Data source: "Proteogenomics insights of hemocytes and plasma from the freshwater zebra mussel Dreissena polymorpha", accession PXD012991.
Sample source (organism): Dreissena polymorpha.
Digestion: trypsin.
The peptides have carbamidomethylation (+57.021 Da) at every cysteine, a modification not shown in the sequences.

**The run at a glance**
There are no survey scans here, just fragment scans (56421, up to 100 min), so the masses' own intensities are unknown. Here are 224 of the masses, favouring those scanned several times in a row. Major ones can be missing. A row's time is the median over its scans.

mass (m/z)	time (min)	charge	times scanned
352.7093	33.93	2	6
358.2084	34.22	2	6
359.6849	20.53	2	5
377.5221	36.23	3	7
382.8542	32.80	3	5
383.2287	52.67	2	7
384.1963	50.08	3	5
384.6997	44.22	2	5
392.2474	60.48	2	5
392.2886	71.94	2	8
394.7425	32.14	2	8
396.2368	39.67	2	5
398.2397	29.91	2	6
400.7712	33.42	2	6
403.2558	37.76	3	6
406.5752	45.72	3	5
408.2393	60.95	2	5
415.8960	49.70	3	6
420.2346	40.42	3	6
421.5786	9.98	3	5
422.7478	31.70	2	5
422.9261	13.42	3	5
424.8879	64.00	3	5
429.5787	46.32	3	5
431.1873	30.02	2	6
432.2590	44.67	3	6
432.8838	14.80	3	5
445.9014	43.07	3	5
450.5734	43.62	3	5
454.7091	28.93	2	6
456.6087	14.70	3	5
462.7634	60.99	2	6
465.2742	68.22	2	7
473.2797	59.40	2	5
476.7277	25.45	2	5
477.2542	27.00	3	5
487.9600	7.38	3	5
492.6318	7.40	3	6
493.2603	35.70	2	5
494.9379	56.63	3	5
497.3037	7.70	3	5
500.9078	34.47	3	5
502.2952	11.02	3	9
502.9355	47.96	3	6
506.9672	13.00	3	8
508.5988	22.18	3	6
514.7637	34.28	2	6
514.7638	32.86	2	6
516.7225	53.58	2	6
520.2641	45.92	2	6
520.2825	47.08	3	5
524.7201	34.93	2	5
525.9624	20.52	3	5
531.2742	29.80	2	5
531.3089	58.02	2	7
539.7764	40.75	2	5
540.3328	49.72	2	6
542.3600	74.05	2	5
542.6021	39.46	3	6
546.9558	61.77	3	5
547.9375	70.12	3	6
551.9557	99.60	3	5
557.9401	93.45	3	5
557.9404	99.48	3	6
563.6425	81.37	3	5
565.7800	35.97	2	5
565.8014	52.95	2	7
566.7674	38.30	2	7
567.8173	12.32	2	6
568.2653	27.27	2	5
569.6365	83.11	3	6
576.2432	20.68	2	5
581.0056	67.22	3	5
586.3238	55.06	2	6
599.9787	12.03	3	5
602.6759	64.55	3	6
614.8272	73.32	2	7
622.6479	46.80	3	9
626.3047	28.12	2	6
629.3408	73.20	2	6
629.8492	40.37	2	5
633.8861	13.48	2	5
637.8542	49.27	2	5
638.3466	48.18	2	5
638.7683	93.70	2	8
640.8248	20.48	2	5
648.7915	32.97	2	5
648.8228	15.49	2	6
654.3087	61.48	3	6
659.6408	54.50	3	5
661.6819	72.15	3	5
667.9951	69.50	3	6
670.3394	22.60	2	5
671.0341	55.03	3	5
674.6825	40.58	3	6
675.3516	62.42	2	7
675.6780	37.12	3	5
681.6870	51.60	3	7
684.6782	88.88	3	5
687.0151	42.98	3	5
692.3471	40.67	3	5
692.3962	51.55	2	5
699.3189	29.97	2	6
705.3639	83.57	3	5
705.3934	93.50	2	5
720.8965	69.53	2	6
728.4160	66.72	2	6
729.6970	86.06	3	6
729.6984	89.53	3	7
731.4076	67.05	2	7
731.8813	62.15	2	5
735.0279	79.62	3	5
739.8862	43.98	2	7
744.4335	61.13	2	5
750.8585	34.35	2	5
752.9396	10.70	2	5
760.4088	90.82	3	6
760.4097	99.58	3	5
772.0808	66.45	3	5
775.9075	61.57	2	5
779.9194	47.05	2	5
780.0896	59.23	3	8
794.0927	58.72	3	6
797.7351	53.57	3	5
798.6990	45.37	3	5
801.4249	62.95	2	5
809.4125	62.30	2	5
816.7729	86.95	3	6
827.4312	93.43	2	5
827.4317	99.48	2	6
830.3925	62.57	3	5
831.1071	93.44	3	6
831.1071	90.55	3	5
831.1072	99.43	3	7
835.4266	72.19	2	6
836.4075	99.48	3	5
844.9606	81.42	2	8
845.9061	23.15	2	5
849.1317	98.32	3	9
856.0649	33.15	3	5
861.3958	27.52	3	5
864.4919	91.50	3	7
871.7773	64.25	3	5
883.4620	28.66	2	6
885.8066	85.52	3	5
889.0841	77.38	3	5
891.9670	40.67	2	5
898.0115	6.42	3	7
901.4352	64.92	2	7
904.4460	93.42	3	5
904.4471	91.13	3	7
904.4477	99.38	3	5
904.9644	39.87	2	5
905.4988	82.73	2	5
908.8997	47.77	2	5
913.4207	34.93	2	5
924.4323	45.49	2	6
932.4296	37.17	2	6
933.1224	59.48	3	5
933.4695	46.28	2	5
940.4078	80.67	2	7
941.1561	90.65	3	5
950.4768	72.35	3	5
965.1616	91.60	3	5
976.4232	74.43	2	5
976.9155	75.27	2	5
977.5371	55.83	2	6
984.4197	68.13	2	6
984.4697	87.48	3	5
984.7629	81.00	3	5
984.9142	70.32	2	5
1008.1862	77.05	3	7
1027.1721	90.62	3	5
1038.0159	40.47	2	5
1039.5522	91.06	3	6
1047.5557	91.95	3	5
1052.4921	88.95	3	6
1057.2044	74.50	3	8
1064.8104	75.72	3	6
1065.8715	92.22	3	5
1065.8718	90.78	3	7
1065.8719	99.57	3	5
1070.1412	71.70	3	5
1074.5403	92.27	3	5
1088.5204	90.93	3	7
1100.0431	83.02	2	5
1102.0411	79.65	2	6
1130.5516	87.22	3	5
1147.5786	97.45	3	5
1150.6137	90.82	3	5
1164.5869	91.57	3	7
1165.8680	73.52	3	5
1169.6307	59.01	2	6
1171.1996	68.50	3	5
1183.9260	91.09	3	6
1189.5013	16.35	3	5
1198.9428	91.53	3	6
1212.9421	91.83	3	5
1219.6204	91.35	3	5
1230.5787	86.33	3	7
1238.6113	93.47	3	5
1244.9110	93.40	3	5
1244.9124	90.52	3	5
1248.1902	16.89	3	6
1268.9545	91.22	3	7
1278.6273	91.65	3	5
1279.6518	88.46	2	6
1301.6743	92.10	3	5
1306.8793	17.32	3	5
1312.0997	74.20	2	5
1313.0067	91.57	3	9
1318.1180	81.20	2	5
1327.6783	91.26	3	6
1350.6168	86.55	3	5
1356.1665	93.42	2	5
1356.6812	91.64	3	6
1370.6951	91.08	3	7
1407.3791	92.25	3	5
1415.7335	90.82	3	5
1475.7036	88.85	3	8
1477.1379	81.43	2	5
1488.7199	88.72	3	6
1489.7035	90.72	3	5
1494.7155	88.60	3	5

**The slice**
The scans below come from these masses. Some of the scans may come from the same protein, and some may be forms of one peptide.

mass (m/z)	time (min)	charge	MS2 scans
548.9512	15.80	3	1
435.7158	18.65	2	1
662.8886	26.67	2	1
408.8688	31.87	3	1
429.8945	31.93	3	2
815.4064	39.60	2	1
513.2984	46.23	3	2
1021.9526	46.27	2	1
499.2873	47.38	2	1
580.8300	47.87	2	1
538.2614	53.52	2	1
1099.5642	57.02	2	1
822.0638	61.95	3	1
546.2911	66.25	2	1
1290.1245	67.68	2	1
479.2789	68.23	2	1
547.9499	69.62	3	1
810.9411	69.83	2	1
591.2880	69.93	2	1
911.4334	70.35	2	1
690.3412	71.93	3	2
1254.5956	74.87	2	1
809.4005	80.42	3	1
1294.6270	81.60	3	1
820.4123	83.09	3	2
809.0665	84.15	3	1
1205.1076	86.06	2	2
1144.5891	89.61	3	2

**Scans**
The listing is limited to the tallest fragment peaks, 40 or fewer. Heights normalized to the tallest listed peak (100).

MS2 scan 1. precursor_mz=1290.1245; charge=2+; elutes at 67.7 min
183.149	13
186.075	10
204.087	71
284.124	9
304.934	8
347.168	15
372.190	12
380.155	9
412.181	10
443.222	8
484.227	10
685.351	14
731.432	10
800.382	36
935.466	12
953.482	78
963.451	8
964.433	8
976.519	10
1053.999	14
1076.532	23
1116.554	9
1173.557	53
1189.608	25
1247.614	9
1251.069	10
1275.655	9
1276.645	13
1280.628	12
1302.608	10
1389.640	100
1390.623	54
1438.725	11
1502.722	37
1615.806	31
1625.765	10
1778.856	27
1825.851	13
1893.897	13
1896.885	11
Best candidate: KGADALEDYLISEGYPATSIHGDR isolated at M+1
Confidence: confident, 99%
Source protein: RNA helicase (DPMN_135998, A0A9D4JDD9)
Fragment matches: y3 347.168, b4 372.190, b5 443.222, y4 484.227, b7 685.351, b8 800.382, y9-H2O 935.466, y9 953.482, b9 963.451, b10 1076.532, y10 1116.554, y11 1173.557, b11 1189.608, b12 1276.645, prec-H2O 2+ 1280.628, y12 1302.608, y13 1389.640, y14 1502.722, y15 1615.806, b15 1625.765, y16 1778.856, y17 1893.897

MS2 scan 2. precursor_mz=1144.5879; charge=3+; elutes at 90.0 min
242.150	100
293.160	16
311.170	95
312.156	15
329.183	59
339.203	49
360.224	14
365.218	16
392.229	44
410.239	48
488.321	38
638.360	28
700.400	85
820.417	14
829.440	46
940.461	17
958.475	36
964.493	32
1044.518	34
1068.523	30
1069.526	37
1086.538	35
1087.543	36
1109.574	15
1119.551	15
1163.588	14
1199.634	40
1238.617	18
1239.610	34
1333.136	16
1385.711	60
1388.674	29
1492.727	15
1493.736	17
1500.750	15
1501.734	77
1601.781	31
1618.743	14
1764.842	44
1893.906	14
Best candidate: QLSVPLQGLEETLQEYTDWLQEEPDKNVK isolated at M+2
Confidence: fairly confident, 85%
Source protein: RRM domain-containing protein (DPMN_011217, A0A9D4N3M8)
Fragment matches: b2 242.150, b3-H2O 311.170, b3-NH3 312.156, b3 329.183, int(PLQ) 339.203, y3 360.224, b4-H2O 410.239, y4 488.321, y6 700.400, y7 829.440, y8-H2O 940.461, y8 958.475, y9-H2O 1068.523, y9-NH3 1069.526, y9 1086.538, y9 M+1 1087.543, y10 1199.634, y11 1385.711, y25-H2O 2+ 1492.727, y12 1500.750, y25 2+ 1501.734, y13 1601.781, y14 1764.842, y15 1893.906

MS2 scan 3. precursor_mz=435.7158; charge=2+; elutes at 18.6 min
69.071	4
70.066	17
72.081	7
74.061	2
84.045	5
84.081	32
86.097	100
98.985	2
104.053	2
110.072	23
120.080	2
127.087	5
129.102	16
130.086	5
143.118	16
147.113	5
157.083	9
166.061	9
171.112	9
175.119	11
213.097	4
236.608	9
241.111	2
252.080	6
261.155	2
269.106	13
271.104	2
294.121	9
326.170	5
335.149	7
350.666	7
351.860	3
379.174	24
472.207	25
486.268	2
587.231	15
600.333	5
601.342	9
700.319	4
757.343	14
Best candidate: IGLDHCR
Confidence: confident, 99%
Source protein: RNA helicase (DPMN_135998, A0A9D4JDD9)
Fragment matches: Imm-L/I 86.097, Imm-H 110.072, a2 143.118, b2 171.112, y1 175.119, y4 2+ 294.121, y2 335.149, y5 2+ 350.666, y6 2+ 379.174, y3 472.207, y4 587.231, y5 700.319, y6 757.343

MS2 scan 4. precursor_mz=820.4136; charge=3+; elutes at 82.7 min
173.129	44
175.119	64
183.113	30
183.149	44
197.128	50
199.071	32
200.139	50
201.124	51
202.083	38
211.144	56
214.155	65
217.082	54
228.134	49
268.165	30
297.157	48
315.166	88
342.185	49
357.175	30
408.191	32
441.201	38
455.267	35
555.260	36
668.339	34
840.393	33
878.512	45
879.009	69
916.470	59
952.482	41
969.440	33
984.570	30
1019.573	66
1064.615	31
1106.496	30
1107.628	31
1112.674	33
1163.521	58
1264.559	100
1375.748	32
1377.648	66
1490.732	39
Best candidate: LSNLEAPIMLLTGHEGDIFCTK
Confidence: confident, 99%
Source protein: U5 small nuclear ribonucleoprotein 40 kDa protein (DPMN_187622, A0A9D4I987)
Fragment matches: a2 173.129, b2-H2O 183.113, int(PI-CO) 183.149, int(NL-CO) 200.139, b2 201.124, int(SN) 202.083, int(PI) 211.144, int(NL) 228.134, b3-H2O 297.157, b3 315.166, int(PIM) 342.185, int(NLE) 357.175, y3 408.191, int(PIML) 455.267, y4 555.260, y5 668.339, y7 840.393, b9-NH3 952.482, y8 969.440, y9 1106.496, y10 1163.521, y11 1264.559, y12 1377.648, y13 1490.732

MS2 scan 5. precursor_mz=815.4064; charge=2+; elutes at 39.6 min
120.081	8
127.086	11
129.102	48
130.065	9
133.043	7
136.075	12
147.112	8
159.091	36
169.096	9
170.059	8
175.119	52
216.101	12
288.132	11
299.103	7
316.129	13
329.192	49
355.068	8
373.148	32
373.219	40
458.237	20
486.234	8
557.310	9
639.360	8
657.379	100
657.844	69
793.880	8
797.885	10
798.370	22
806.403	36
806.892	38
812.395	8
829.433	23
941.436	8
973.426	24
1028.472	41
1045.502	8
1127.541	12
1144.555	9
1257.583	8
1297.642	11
Best candidate: WEGLVSEGDQRPTR
Confidence: confident, 99%
Source protein: RNA helicase (DPMN_135998, A0A9D4JDD9)
Fragment matches: Imm-W 159.091, y1 175.119, a2 288.132, b2 316.129, b3 373.148, y3 373.219, a4 458.237, b4 486.234, y5 657.379, y12 2+ 657.844, prec-H2O 2+ 806.403, prec-NH3 2+ 806.892, y7-NH3 812.395, y7 829.433, y8-NH3 941.436, b9 973.426, y9-NH3 1028.472, y9 1045.502, y10-NH3 1127.541, b11 1257.583, y12-NH3 1297.642

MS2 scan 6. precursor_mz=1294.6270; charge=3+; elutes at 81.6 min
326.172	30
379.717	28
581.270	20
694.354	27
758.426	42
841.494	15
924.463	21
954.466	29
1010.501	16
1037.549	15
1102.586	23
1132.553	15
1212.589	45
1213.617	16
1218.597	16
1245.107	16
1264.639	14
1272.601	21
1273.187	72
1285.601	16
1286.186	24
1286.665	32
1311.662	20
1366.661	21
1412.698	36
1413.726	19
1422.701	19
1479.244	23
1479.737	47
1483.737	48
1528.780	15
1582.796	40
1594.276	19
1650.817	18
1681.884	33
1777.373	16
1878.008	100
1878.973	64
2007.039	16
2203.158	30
Best candidate: NITHDLMVLLNESHQEVPSWLESTAYDARPTASR isolated at M+1
Confidence: tentative, 60%
Source protein: RNA helicase (DPMN_135998, A0A9D4JDD9), if the peptide is right
Fragment matches: int(EVP) 326.172, y7 2+ 379.717, b5 581.270, b6 694.354, y7 758.426, b8 924.463, y17 2+ 954.466, b9 1037.549, y20 2+ 1132.553, y32 3+ 1218.597, y25 2+ 1422.701, y26 2+ 1479.244, y26 2+ M+1 1479.737, y27 2+ 1528.780, y28 2+ 1594.276, y29 2+ 1650.817

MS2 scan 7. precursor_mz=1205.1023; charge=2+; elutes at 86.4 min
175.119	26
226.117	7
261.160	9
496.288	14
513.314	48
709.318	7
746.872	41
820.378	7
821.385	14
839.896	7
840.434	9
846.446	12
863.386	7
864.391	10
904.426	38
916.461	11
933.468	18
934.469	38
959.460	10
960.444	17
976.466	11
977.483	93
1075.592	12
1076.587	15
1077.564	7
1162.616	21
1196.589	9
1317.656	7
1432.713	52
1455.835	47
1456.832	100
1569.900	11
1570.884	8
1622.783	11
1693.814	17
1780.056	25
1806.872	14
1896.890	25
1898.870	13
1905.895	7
Best candidate: FLILDEADRMLDMGFEPQIR
Confidence: fairly confident, 90%
Source protein: RNA helicase (DPMN_135998, A0A9D4JDD9)
Fragment matches: y1 175.119, int(PQ) 226.117, b2 261.160, y4-NH3 496.288, y4 513.314, y12 2+ 746.872, y7 846.446, y15 2+ 904.426, y8 977.483, prec-NH3 2+ 1196.589, b12 1432.713, b16 1896.890

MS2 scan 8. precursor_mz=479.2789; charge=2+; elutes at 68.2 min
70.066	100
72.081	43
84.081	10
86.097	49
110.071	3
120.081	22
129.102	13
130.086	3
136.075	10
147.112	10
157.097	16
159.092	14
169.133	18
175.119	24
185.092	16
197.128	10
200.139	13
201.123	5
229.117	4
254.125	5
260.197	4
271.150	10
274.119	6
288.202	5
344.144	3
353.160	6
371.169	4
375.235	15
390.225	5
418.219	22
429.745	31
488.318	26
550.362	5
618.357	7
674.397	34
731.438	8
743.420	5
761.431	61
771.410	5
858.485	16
Best candidate: VPSWLSIR
Confidence: tentative, 50%
Runners-up: VPSWLSLR (tentative, 50%)
I/L variants: identical fragment masses.
Source protein: Stanniocalcin (DPMN_115961, A0A9D4KMP2)
Fragment matches for the leading candidate: Imm-P 70.066, Imm-V 72.081, Imm-L/I 86.097, int(PS-CO) 157.097, Imm-W 159.092, a2 169.133, y1 175.119, int(PS) 185.092, b2 197.128, int(LS) 201.123, int(SW) 274.119, y2 288.202, int(PSW-H2O) 353.160, int(PSW) 371.169, y3 375.235, y7 2+ 429.745, y4 488.318, y5 674.397, y6-H2O 743.420, y6 761.431, y7 858.485

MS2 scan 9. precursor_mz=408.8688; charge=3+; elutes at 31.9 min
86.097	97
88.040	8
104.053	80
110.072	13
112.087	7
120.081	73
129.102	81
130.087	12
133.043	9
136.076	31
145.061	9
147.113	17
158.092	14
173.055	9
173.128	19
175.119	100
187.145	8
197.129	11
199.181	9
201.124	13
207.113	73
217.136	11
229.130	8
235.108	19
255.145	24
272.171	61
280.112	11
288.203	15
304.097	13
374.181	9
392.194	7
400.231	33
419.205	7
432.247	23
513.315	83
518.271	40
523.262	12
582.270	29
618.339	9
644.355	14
Best candidate: CFDELKPSTK
Confidence: tentative, 60%
Source protein: mRNA export factor (DPMN_056770, A0A9D4CSB4), if the peptide is right
Fragment matches: Imm-L/I 86.097, Imm-D 88.040, Imm-F 120.081, y1-H2O 129.102, y1-NH3 130.087, a1 133.043, y1 147.113, a2 280.112, y4 432.247
Apparently also in the isolation window: DGMLQPR (2+), giving b2 173.055, y1 175.119, y2 272.171, b3 304.097, y3 400.231, y4 513.315, y5 644.355

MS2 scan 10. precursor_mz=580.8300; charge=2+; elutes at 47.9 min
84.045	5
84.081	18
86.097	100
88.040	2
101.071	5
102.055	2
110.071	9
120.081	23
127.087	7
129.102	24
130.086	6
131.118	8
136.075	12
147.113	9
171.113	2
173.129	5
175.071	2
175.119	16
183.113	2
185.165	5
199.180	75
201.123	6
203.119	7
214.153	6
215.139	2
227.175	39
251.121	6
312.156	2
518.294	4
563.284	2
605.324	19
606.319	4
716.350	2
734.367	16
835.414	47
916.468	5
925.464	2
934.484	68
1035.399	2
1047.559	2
Best candidate: no confident match

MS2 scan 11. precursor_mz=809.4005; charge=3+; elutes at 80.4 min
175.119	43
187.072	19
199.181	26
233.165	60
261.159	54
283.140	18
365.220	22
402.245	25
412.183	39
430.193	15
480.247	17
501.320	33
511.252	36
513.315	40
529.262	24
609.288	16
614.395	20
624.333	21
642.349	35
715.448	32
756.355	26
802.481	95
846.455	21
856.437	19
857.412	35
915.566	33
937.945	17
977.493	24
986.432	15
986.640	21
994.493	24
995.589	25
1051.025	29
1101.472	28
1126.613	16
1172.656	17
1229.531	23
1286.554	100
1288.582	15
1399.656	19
Best candidate: FLILDEADRM[Oxidation]LDMGFEPQIR isolated at M+1
Confidence: leaning, 75%
Runners-up: FLILDEADRMLDM[Oxidation]GFEPQIR isolated at M+1 (doubtful, 10%)
The doubt is over which residue is modified.
Source protein: RNA helicase (DPMN_135998, A0A9D4JDD9)
Fragment matches for the leading candidate: y1 175.119, a2 233.165, b2 261.159, y8-H2O 2+ 480.247, y4 513.315, y5 642.349, y7 846.455, y8 977.493

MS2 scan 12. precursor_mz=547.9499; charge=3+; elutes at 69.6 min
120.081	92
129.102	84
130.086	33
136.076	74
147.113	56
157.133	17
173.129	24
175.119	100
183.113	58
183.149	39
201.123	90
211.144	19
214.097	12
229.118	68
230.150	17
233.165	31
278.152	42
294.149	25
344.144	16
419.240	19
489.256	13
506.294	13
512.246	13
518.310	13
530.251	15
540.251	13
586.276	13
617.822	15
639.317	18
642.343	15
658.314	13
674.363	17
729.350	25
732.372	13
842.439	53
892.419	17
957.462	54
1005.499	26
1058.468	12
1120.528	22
Best candidate: FLPLLDAAHEDCLK
Confidence: tentative, 60%
Source protein: Uncharacterized protein (DPMN_021364, A0A9D4S937), if the peptide is right
Fragment matches: Imm-F 120.081, y1-H2O 129.102, y1-NH3 130.086, y1 147.113, a2 233.165, y10 2+ 586.276, y9 1058.468

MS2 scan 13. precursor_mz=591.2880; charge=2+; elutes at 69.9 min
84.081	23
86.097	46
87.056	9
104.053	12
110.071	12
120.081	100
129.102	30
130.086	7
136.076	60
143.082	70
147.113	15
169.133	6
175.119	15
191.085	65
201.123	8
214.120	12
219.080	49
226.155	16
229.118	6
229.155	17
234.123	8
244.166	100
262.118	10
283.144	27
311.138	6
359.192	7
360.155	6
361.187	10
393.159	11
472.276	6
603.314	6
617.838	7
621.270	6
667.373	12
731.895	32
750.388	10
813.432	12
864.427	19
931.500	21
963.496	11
Best candidate: SMVNFMLDPK
Confidence: confident, 99%
Source protein: Thioredoxin domain-containing protein (DPMN_031692, A0A9D4M3L0)
Fragment matches: Imm-K-NH3 84.081, Imm-L/I 86.097, Imm-N 87.056, Imm-M 104.053, Imm-F 120.081, y1-H2O 129.102, y1-NH3 130.086, y1 147.113, a2 191.085, int(LD-CO) 201.123, int(VN) 214.120, b2 219.080, y2-H2O 226.155, int(LD) 229.118, int(NF-CO) 234.123, y2 244.166, int(NF) 262.118, y3 359.192, int(MLD) 360.155, int(VNF) 361.187, int(NFM) 393.159, y4 472.276, y5 603.314, y6 750.388, y7 864.427, y8 963.496

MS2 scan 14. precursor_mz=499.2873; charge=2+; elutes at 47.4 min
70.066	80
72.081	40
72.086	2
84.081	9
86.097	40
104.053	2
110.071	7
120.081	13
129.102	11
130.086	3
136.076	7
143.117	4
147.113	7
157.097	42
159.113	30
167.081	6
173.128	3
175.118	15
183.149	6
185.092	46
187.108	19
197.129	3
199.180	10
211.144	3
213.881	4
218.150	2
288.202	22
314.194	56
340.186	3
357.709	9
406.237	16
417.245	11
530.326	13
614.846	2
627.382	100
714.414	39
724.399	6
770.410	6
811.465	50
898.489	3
Best candidate: VSPSPLELR
Confidence: confident, 99%
Source protein: Thioredoxin domain-containing protein (DPMN_031692, A0A9D4M3L0)
Fragment matches: Imm-P 70.066, Imm-V 72.081, Imm-L/I 86.097, int(SP-CO) 157.097, a2 159.113, int(SP-H2O) 167.081, y1 175.118, int(PL-CO) 183.149, int(SP) 185.092, b2 187.108, int(PL) 211.144, y2 288.202, y5 2+ 314.194, int(PLE) 340.186, y6 2+ 357.709, y7 2+ 406.237, y3 417.245, y4 530.326, y5 627.382, y6 714.414, y7 811.465, y8 898.489

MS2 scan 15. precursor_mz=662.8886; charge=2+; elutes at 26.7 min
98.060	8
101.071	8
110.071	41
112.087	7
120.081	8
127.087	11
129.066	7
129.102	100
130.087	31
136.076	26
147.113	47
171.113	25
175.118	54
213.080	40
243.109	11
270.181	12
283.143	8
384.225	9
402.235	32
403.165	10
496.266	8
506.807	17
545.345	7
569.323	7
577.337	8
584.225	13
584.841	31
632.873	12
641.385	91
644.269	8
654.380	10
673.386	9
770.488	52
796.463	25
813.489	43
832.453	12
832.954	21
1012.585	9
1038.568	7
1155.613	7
Best candidate: no peptide assigned

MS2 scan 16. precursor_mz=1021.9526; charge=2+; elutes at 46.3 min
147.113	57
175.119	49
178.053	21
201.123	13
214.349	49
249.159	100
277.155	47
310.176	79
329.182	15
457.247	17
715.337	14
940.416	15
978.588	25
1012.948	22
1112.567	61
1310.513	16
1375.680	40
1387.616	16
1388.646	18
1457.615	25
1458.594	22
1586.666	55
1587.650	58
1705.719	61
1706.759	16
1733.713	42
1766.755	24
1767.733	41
Best candidate: YLSEYNGDRTEEEFYK
Confidence: confident, 99%
Source protein: Thioredoxin domain-containing protein (DPMN_031692, A0A9D4M3L0)
Fragment matches: y1 147.113, int(LS) 201.123, a2 249.159, b2 277.155, y2 310.176, y3 457.247, y5 715.337, y15 2+ 940.416, prec-H2O 2+ 1012.948, y11 1387.616, b12 1457.615, b13 1586.666, b14 1733.713, y14 1766.755

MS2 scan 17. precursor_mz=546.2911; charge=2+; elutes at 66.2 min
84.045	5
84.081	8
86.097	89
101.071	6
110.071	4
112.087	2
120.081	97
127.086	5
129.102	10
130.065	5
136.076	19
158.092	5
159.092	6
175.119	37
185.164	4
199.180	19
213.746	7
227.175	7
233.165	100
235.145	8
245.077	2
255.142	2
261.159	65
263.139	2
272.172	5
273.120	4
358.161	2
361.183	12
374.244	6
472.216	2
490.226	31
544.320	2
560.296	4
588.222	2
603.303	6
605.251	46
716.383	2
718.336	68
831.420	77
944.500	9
Best candidate: FLILDEADR
Confidence: confident, 99%
Source protein: RNA helicase (DPMN_135998, A0A9D4JDD9)
Fragment matches: Imm-E-H2O 84.045, Imm-L/I 86.097, Imm-R-NH3 112.087, Imm-F 120.081, y1-NH3 158.092, y1 175.119, int(LI-CO) 199.180, int(LI) 227.175, a2 233.165, int(DE) 245.077, b2 261.159, y2-NH3 273.120, int(LDE) 358.161, y3 361.183, b3 374.244, y4-H2O 472.216, y4 490.226, y5-NH3 588.222, y5 605.251, y6 718.336, y7 831.420, y8 944.500

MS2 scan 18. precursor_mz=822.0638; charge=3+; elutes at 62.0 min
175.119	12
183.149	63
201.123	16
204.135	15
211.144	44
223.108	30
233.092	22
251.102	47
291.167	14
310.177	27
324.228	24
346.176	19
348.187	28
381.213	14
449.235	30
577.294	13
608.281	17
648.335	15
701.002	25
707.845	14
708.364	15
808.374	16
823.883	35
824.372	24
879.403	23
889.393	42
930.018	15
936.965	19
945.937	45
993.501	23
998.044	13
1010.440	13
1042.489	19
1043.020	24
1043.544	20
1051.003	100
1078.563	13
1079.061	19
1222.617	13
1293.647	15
Best candidate: YSIPIIMHDRDLMACAQTGSGK
Confidence: confident, 99%
Source protein: RNA helicase (DPMN_135998, A0A9D4JDD9)
Fragment matches: int(IP-CO) 183.149, int(SI) 201.123, y2 204.135, int(IP) 211.144, a2 223.108, b2-H2O 233.092, b2 251.102, y3 291.167, int(IPI) 324.228, b3-H2O 346.176, y4 348.187, y5 449.235, y6 577.294, y7 648.335, y19 3+ 701.002, y8 808.374, y15 2+ 823.883, y9 879.403, y16 2+ 889.393, y17 2+ 945.937, y10 1010.440, y19-NH3 2+ 1042.489, y19 2+ 1051.003

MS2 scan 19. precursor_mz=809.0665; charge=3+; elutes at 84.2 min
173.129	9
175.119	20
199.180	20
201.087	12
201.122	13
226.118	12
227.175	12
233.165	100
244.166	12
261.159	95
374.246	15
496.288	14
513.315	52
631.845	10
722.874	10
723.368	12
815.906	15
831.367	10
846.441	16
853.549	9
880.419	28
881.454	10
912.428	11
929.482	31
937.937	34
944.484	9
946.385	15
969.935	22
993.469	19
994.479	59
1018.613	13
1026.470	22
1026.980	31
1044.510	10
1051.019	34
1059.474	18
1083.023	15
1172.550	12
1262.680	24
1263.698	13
Relative to scan 7, the neutral mass is about 15.99 Da heavier. Recurring here: scan 7's b2, y1, y4 and y7. Shifted by that mass, divided by the ion's charge: that scan's y8 to 993.469, y15 2+ to 912.428.
Best candidate: FLILDEADRMLDM[Oxidation]GFEPQIR
Confidence: fairly confident, 85%
Source protein: RNA helicase (DPMN_135998, A0A9D4JDD9)
Fragment matches: y1 175.119, int(LI-CO) 199.180, int(EA) 201.087, int(PQ) 226.118, int(LI) 227.175, a2 233.165, b2 261.159, b3 374.246, y4-NH3 496.288, y4 513.315, y7 846.441, y15-CH4SO 2+ 880.419, y15 2+ 912.428, y8-CH4SO 929.482, y16-CH4SO 2+ 937.937, y16 2+ 969.935, y8 993.469, y17-CH4SO 2+ 994.479, y17 2+ 1026.470, y17 2+ M+1 1026.980, y9-CH4SO 1044.510, y18-CH4SO 2+ 1051.019, y18 2+ 1083.023

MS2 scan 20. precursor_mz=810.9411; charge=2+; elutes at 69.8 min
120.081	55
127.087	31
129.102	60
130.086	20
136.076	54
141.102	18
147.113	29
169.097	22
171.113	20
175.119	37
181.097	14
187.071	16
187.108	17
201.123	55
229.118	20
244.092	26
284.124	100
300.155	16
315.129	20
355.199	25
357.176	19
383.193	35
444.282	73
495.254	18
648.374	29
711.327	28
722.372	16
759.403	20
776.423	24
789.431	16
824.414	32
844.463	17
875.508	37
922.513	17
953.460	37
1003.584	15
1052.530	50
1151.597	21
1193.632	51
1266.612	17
Best candidate: LGEQFK[Carbamyl]VQGFPTVK
Confidence: fairly confident, 85%
Source protein: Thioredoxin domain-containing protein (DPMN_031692, A0A9D4M3L0)
Fragment matches: Imm-F 120.081, y1-H2O 129.102, y1-NH3 130.086, y1 147.113, b2 171.113, b3 300.155, int(GEQ) 315.129, y4 444.282, y6 648.374, y7-NH3 759.403, y7 776.423

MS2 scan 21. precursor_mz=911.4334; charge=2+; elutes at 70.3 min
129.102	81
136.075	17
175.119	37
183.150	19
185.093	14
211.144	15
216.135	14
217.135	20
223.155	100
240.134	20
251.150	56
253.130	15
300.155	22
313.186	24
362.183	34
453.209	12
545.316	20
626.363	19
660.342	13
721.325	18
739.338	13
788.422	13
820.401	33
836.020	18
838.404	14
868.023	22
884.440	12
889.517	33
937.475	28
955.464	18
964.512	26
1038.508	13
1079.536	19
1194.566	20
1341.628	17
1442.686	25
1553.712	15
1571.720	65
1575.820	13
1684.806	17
Best candidate: HIETFDDTEFGEIIR
Confidence: confident, 99%
Source protein: RNA helicase (DPMN_135998, A0A9D4JDD9)
Fragment matches: y1 175.119, a2 223.155, b2 251.150, int(GEI) 300.155, b3-H2O 362.183, y8 964.512, y9 1079.536, y10 1194.566, y11 1341.628, y12 1442.686, y13-H2O 1553.712, y13 1571.720, y14 1684.806

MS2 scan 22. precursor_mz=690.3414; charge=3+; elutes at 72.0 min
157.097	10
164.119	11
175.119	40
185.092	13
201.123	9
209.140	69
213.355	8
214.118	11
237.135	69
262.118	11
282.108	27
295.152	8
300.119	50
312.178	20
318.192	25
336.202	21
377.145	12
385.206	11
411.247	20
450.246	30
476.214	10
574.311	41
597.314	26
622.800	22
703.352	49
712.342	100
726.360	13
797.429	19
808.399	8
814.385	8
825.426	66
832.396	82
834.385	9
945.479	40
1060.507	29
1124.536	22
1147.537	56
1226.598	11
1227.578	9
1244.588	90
Best candidate: HVVNFDLPSDIEEYVHR
Confidence: confident, 99%
Source protein: RNA helicase (DPMN_135998, A0A9D4JDD9)
Fragment matches: int(PS-CO) 157.097, y1 175.119, int(PS) 185.092, a2 209.140, int(VN) 214.118, b2 237.135, int(NF) 262.118, int(PSD-H2O) 282.108, y2-NH3 295.152, int(PSD) 300.119, y2 312.178, b3-H2O 318.192, b3 336.202, int(NFD) 377.145, y3 411.247, b4 450.246, int(VNFD) 476.214, y4 574.311, b5 597.314, y10 2+ 622.800, y5 703.352, b6 712.342, a7 797.429, b7-NH3 808.399, y6-H2O 814.385, b7 825.426, y6 832.396, y7 945.479, y8 1060.507, b10 1124.536, y9 1147.537, y10 1244.588

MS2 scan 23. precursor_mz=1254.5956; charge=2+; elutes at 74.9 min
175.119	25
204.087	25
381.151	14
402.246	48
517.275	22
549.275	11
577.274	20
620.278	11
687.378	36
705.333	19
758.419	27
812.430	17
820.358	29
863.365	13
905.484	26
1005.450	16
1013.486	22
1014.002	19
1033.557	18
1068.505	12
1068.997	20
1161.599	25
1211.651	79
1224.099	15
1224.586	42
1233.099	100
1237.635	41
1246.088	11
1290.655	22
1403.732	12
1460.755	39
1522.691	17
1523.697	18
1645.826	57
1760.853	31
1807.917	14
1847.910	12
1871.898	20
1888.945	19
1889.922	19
Best candidate: unknown

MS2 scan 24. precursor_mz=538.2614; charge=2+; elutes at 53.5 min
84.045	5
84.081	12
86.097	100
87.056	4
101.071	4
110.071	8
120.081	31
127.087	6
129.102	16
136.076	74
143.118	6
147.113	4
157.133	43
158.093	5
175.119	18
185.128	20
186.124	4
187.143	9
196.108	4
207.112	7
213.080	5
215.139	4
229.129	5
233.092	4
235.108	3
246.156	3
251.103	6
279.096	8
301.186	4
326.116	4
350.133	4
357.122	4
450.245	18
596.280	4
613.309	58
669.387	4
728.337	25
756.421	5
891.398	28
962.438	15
Best candidate: LAYDYGFAR
Confidence: fairly confident, 90%
Source protein: Thioredoxin domain-containing protein (DPMN_031692, A0A9D4M3L0)
Fragment matches: Imm-L/I 86.097, Imm-F 120.081, Imm-Y 136.076, a2 157.133, y1-NH3 158.093, y1 175.119, b2 185.128, int(AY-CO) 207.112, y2-NH3 229.129, int(AY) 235.108, y2 246.156, int(YD-CO) 251.103, int(YD) 279.096, int(AYD) 350.133, y4 450.245, y5-NH3 596.280, y5 613.309, y6 728.337, y7 891.398, y8 962.438

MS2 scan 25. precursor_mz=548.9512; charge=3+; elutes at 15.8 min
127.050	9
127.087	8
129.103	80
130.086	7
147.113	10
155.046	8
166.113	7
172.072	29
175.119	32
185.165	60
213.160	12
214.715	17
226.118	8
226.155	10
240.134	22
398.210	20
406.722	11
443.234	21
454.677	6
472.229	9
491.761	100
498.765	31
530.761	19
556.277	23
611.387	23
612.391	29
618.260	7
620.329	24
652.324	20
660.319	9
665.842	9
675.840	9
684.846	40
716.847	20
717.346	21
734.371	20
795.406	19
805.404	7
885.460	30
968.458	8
Best candidate: IVEKDTM[Oxidation]PPTGERR
Confidence: fairly confident, 90%
Source protein: RNA helicase (DPMN_135998, A0A9D4JDD9)
Fragment matches: y2 2+ 166.113, y1 175.119, a2 185.165, b2 213.160, y7-NH3 2+ 398.210, y7 2+ 406.722, y3-NH3 443.234, y9-CH4SO 2+ 498.765, y9 2+ 530.761, y11-CH4SO 2+ 620.329, y11 2+ 652.324, y12-CH4SO 2+ 684.846, y12 2+ 716.847, y12 2+ M+1 717.346, y7-NH3 795.406

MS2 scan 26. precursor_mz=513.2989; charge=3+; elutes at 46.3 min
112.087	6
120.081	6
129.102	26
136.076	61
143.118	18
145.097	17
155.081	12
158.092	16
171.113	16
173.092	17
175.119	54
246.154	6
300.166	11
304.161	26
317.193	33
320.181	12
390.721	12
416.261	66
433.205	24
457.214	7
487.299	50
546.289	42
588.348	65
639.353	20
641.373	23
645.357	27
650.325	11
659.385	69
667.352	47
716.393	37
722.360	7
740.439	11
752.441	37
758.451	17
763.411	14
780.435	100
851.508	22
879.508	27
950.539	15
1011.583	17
Best candidate: NGERPILVATAVAAR
Confidence: confident, 99%
Source protein: RNA helicase (DPMN_135998, A0A9D4JDD9)
Fragment matches: Imm-R-NH3 112.087, int(VA-CO) 143.118, int(AT-CO) 145.097, int(AT-H2O) 155.081, y1-NH3 158.092, int(VA) 171.113, int(AT) 173.092, y1 175.119, y2 246.154, y3-NH3 300.166, y3 317.193, b7 2+ 390.721, y4 416.261, b4 457.214, y5 487.299, y6 588.348, a6 639.353, y7-H2O 641.373, b6-NH3 650.325, y7 659.385, b6 667.352, y8-H2O 740.439, a7 752.441, y8 758.451, b7-NH3 763.411, b7 780.435, a8 851.508, b8 879.508, b9 950.539

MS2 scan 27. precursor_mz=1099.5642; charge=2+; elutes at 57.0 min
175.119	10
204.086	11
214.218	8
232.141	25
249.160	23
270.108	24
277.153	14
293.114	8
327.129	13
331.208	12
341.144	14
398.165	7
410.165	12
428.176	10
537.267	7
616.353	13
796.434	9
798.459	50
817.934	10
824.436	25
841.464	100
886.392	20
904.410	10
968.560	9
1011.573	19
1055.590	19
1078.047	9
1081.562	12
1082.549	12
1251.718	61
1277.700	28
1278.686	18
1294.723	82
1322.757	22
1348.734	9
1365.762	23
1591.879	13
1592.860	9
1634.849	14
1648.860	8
Best candidate: LYETGPGDAPVSGLPQGGK[Carbamyl]VGR
Confidence: tentative, 40%
Source protein: RNA helicase (DPMN_135998, A0A9D4JDD9), if the peptide is right
Fragment matches: y1 175.119, y2 232.141, a2 249.160, int(PGD) 270.108, b2 277.153, int(YE) 293.114, int(GPGD) 327.129, y3 331.208, int(PGDA) 341.144, int(PGDAPV) 537.267, y6 616.353, y17 2+ 817.934, y8-NH3 824.436, y8 841.464, b9-H2O 886.392, b9 904.410, y10 1011.573, y13-NH3 1277.700, y13 1294.723, y14-NH3 1348.734, y14 1365.762, y17 1634.849

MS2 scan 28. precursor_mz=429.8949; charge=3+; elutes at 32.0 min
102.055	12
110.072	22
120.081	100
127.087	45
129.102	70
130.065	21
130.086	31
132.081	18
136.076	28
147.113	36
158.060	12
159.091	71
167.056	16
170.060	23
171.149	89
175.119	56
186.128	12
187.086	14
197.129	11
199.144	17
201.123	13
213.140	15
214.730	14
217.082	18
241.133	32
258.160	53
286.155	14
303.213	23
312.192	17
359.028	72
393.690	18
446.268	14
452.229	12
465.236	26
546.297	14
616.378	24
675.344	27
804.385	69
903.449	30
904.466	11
Best candidate: VVWVEENEKR
Confidence: confident, 99%
Source protein: RNA helicase (DPMN_135998, A0A9D4JDD9)
Fragment matches: Imm-E 102.055, Imm-W 159.091, a2 171.149, y1 175.119, b2 199.144, y2 303.213, y6-H2O 2+ 393.690, y7 2+ 452.229, y4 546.297, y5 675.344, y6 804.385, y7 903.449

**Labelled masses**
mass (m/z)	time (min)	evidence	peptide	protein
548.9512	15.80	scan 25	IVEKDTM[Oxidation]PPTGERR	RNA helicase (A0A9D4JDD9)
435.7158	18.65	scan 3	IGLDHCR	RNA helicase (A0A9D4JDD9)
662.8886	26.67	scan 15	unassigned	-
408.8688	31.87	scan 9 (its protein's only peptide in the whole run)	CFDELKPSTK (uncertain)	mRNA export factor (A0A9D4CSB4), if the peptide is right (rests on one peptide)
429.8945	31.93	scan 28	VVWVEENEKR	RNA helicase (A0A9D4JDD9)
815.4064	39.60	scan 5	WEGLVSEGDQRPTR	RNA helicase (A0A9D4JDD9)
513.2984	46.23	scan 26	NGERPILVATAVAAR	RNA helicase (A0A9D4JDD9)
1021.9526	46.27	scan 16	YLSEYNGDRTEEEFYK	Thioredoxin domain-containing protein (A0A9D4M3L0)
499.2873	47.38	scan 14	VSPSPLELR	Thioredoxin domain-containing protein (A0A9D4M3L0)
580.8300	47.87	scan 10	unassigned	-
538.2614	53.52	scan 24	LAYDYGFAR	Thioredoxin domain-containing protein (A0A9D4M3L0)
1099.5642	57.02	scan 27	LYETGPGDAPVSGLPQGGK[Carbamyl]VGR (only a guess)	RNA helicase (A0A9D4JDD9), if the peptide is right
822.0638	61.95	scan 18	YSIPIIMHDRDLMACAQTGSGK	RNA helicase (A0A9D4JDD9)
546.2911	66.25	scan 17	FLILDEADR	RNA helicase (A0A9D4JDD9)
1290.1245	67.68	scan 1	KGADALEDYLISEGYPATSIHGDR isolated at M+1	RNA helicase (A0A9D4JDD9)
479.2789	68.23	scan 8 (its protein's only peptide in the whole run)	VPSWLSIR (I or L uncertain)	Stanniocalcin (A0A9D4KMP2) (rests on one peptide)
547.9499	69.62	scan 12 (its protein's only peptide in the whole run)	FLPLLDAAHEDCLK (uncertain)	Uncharacterized protein (A0A9D4S937), if the peptide is right (rests on one peptide)
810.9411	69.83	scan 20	LGEQFK[Carbamyl]VQGFPTVK	Thioredoxin domain-containing protein (A0A9D4M3L0)
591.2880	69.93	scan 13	SMVNFMLDPK	Thioredoxin domain-containing protein (A0A9D4M3L0)
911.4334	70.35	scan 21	HIETFDDTEFGEIIR	RNA helicase (A0A9D4JDD9)
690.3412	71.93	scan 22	HVVNFDLPSDIEEYVHR	RNA helicase (A0A9D4JDD9)
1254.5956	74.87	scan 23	unassigned	-
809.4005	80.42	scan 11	FLILDEADRM[Oxidation]LDMGFEPQIR isolated at M+1 (site uncertain)	RNA helicase (A0A9D4JDD9)
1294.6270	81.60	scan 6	NITHDLMVLLNESHQEVPSWLESTAYDARPTASR isolated at M+1 (uncertain)	RNA helicase (A0A9D4JDD9), if the peptide is right
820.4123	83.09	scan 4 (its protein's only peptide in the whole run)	LSNLEAPIMLLTGHEGDIFCTK	U5 small nuclear ribonucleoprotein 40 kDa protein (A0A9D4I987) (rests on one peptide)
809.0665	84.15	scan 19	FLILDEADRMLDM[Oxidation]GFEPQIR	RNA helicase (A0A9D4JDD9)
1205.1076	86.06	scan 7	FLILDEADRMLDMGFEPQIR	RNA helicase (A0A9D4JDD9)
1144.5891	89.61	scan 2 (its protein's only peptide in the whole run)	QLSVPLQGLEETLQEYTDWLQEEPDKNVK isolated at M+2	RRM domain-containing protein (A0A9D4N3M8) (rests on one peptide)

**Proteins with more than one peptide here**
- Scans 1, 3, 5, 7, 11, 17, 18, 19, 21, 22, 25, 26 and 28: 11 peptides of RNA helicase (DPMN_135998, A0A9D4JDD9). These scans cover residues 203-216, 291-305, 322-343, 450-476, 478-491, 533-542, 578-601, 615-629 and 638-654 of its 784 residues. Scans 6 and 27 may belong here too.
- Scans 13, 14, 16, 20 and 24: 5 peptides of Thioredoxin domain-containing protein (DPMN_031692, A0A9D4M3L0). These scans cover residues 96-104, 123-132, 334-347, 608-616 and 732-747 of its 759 residues.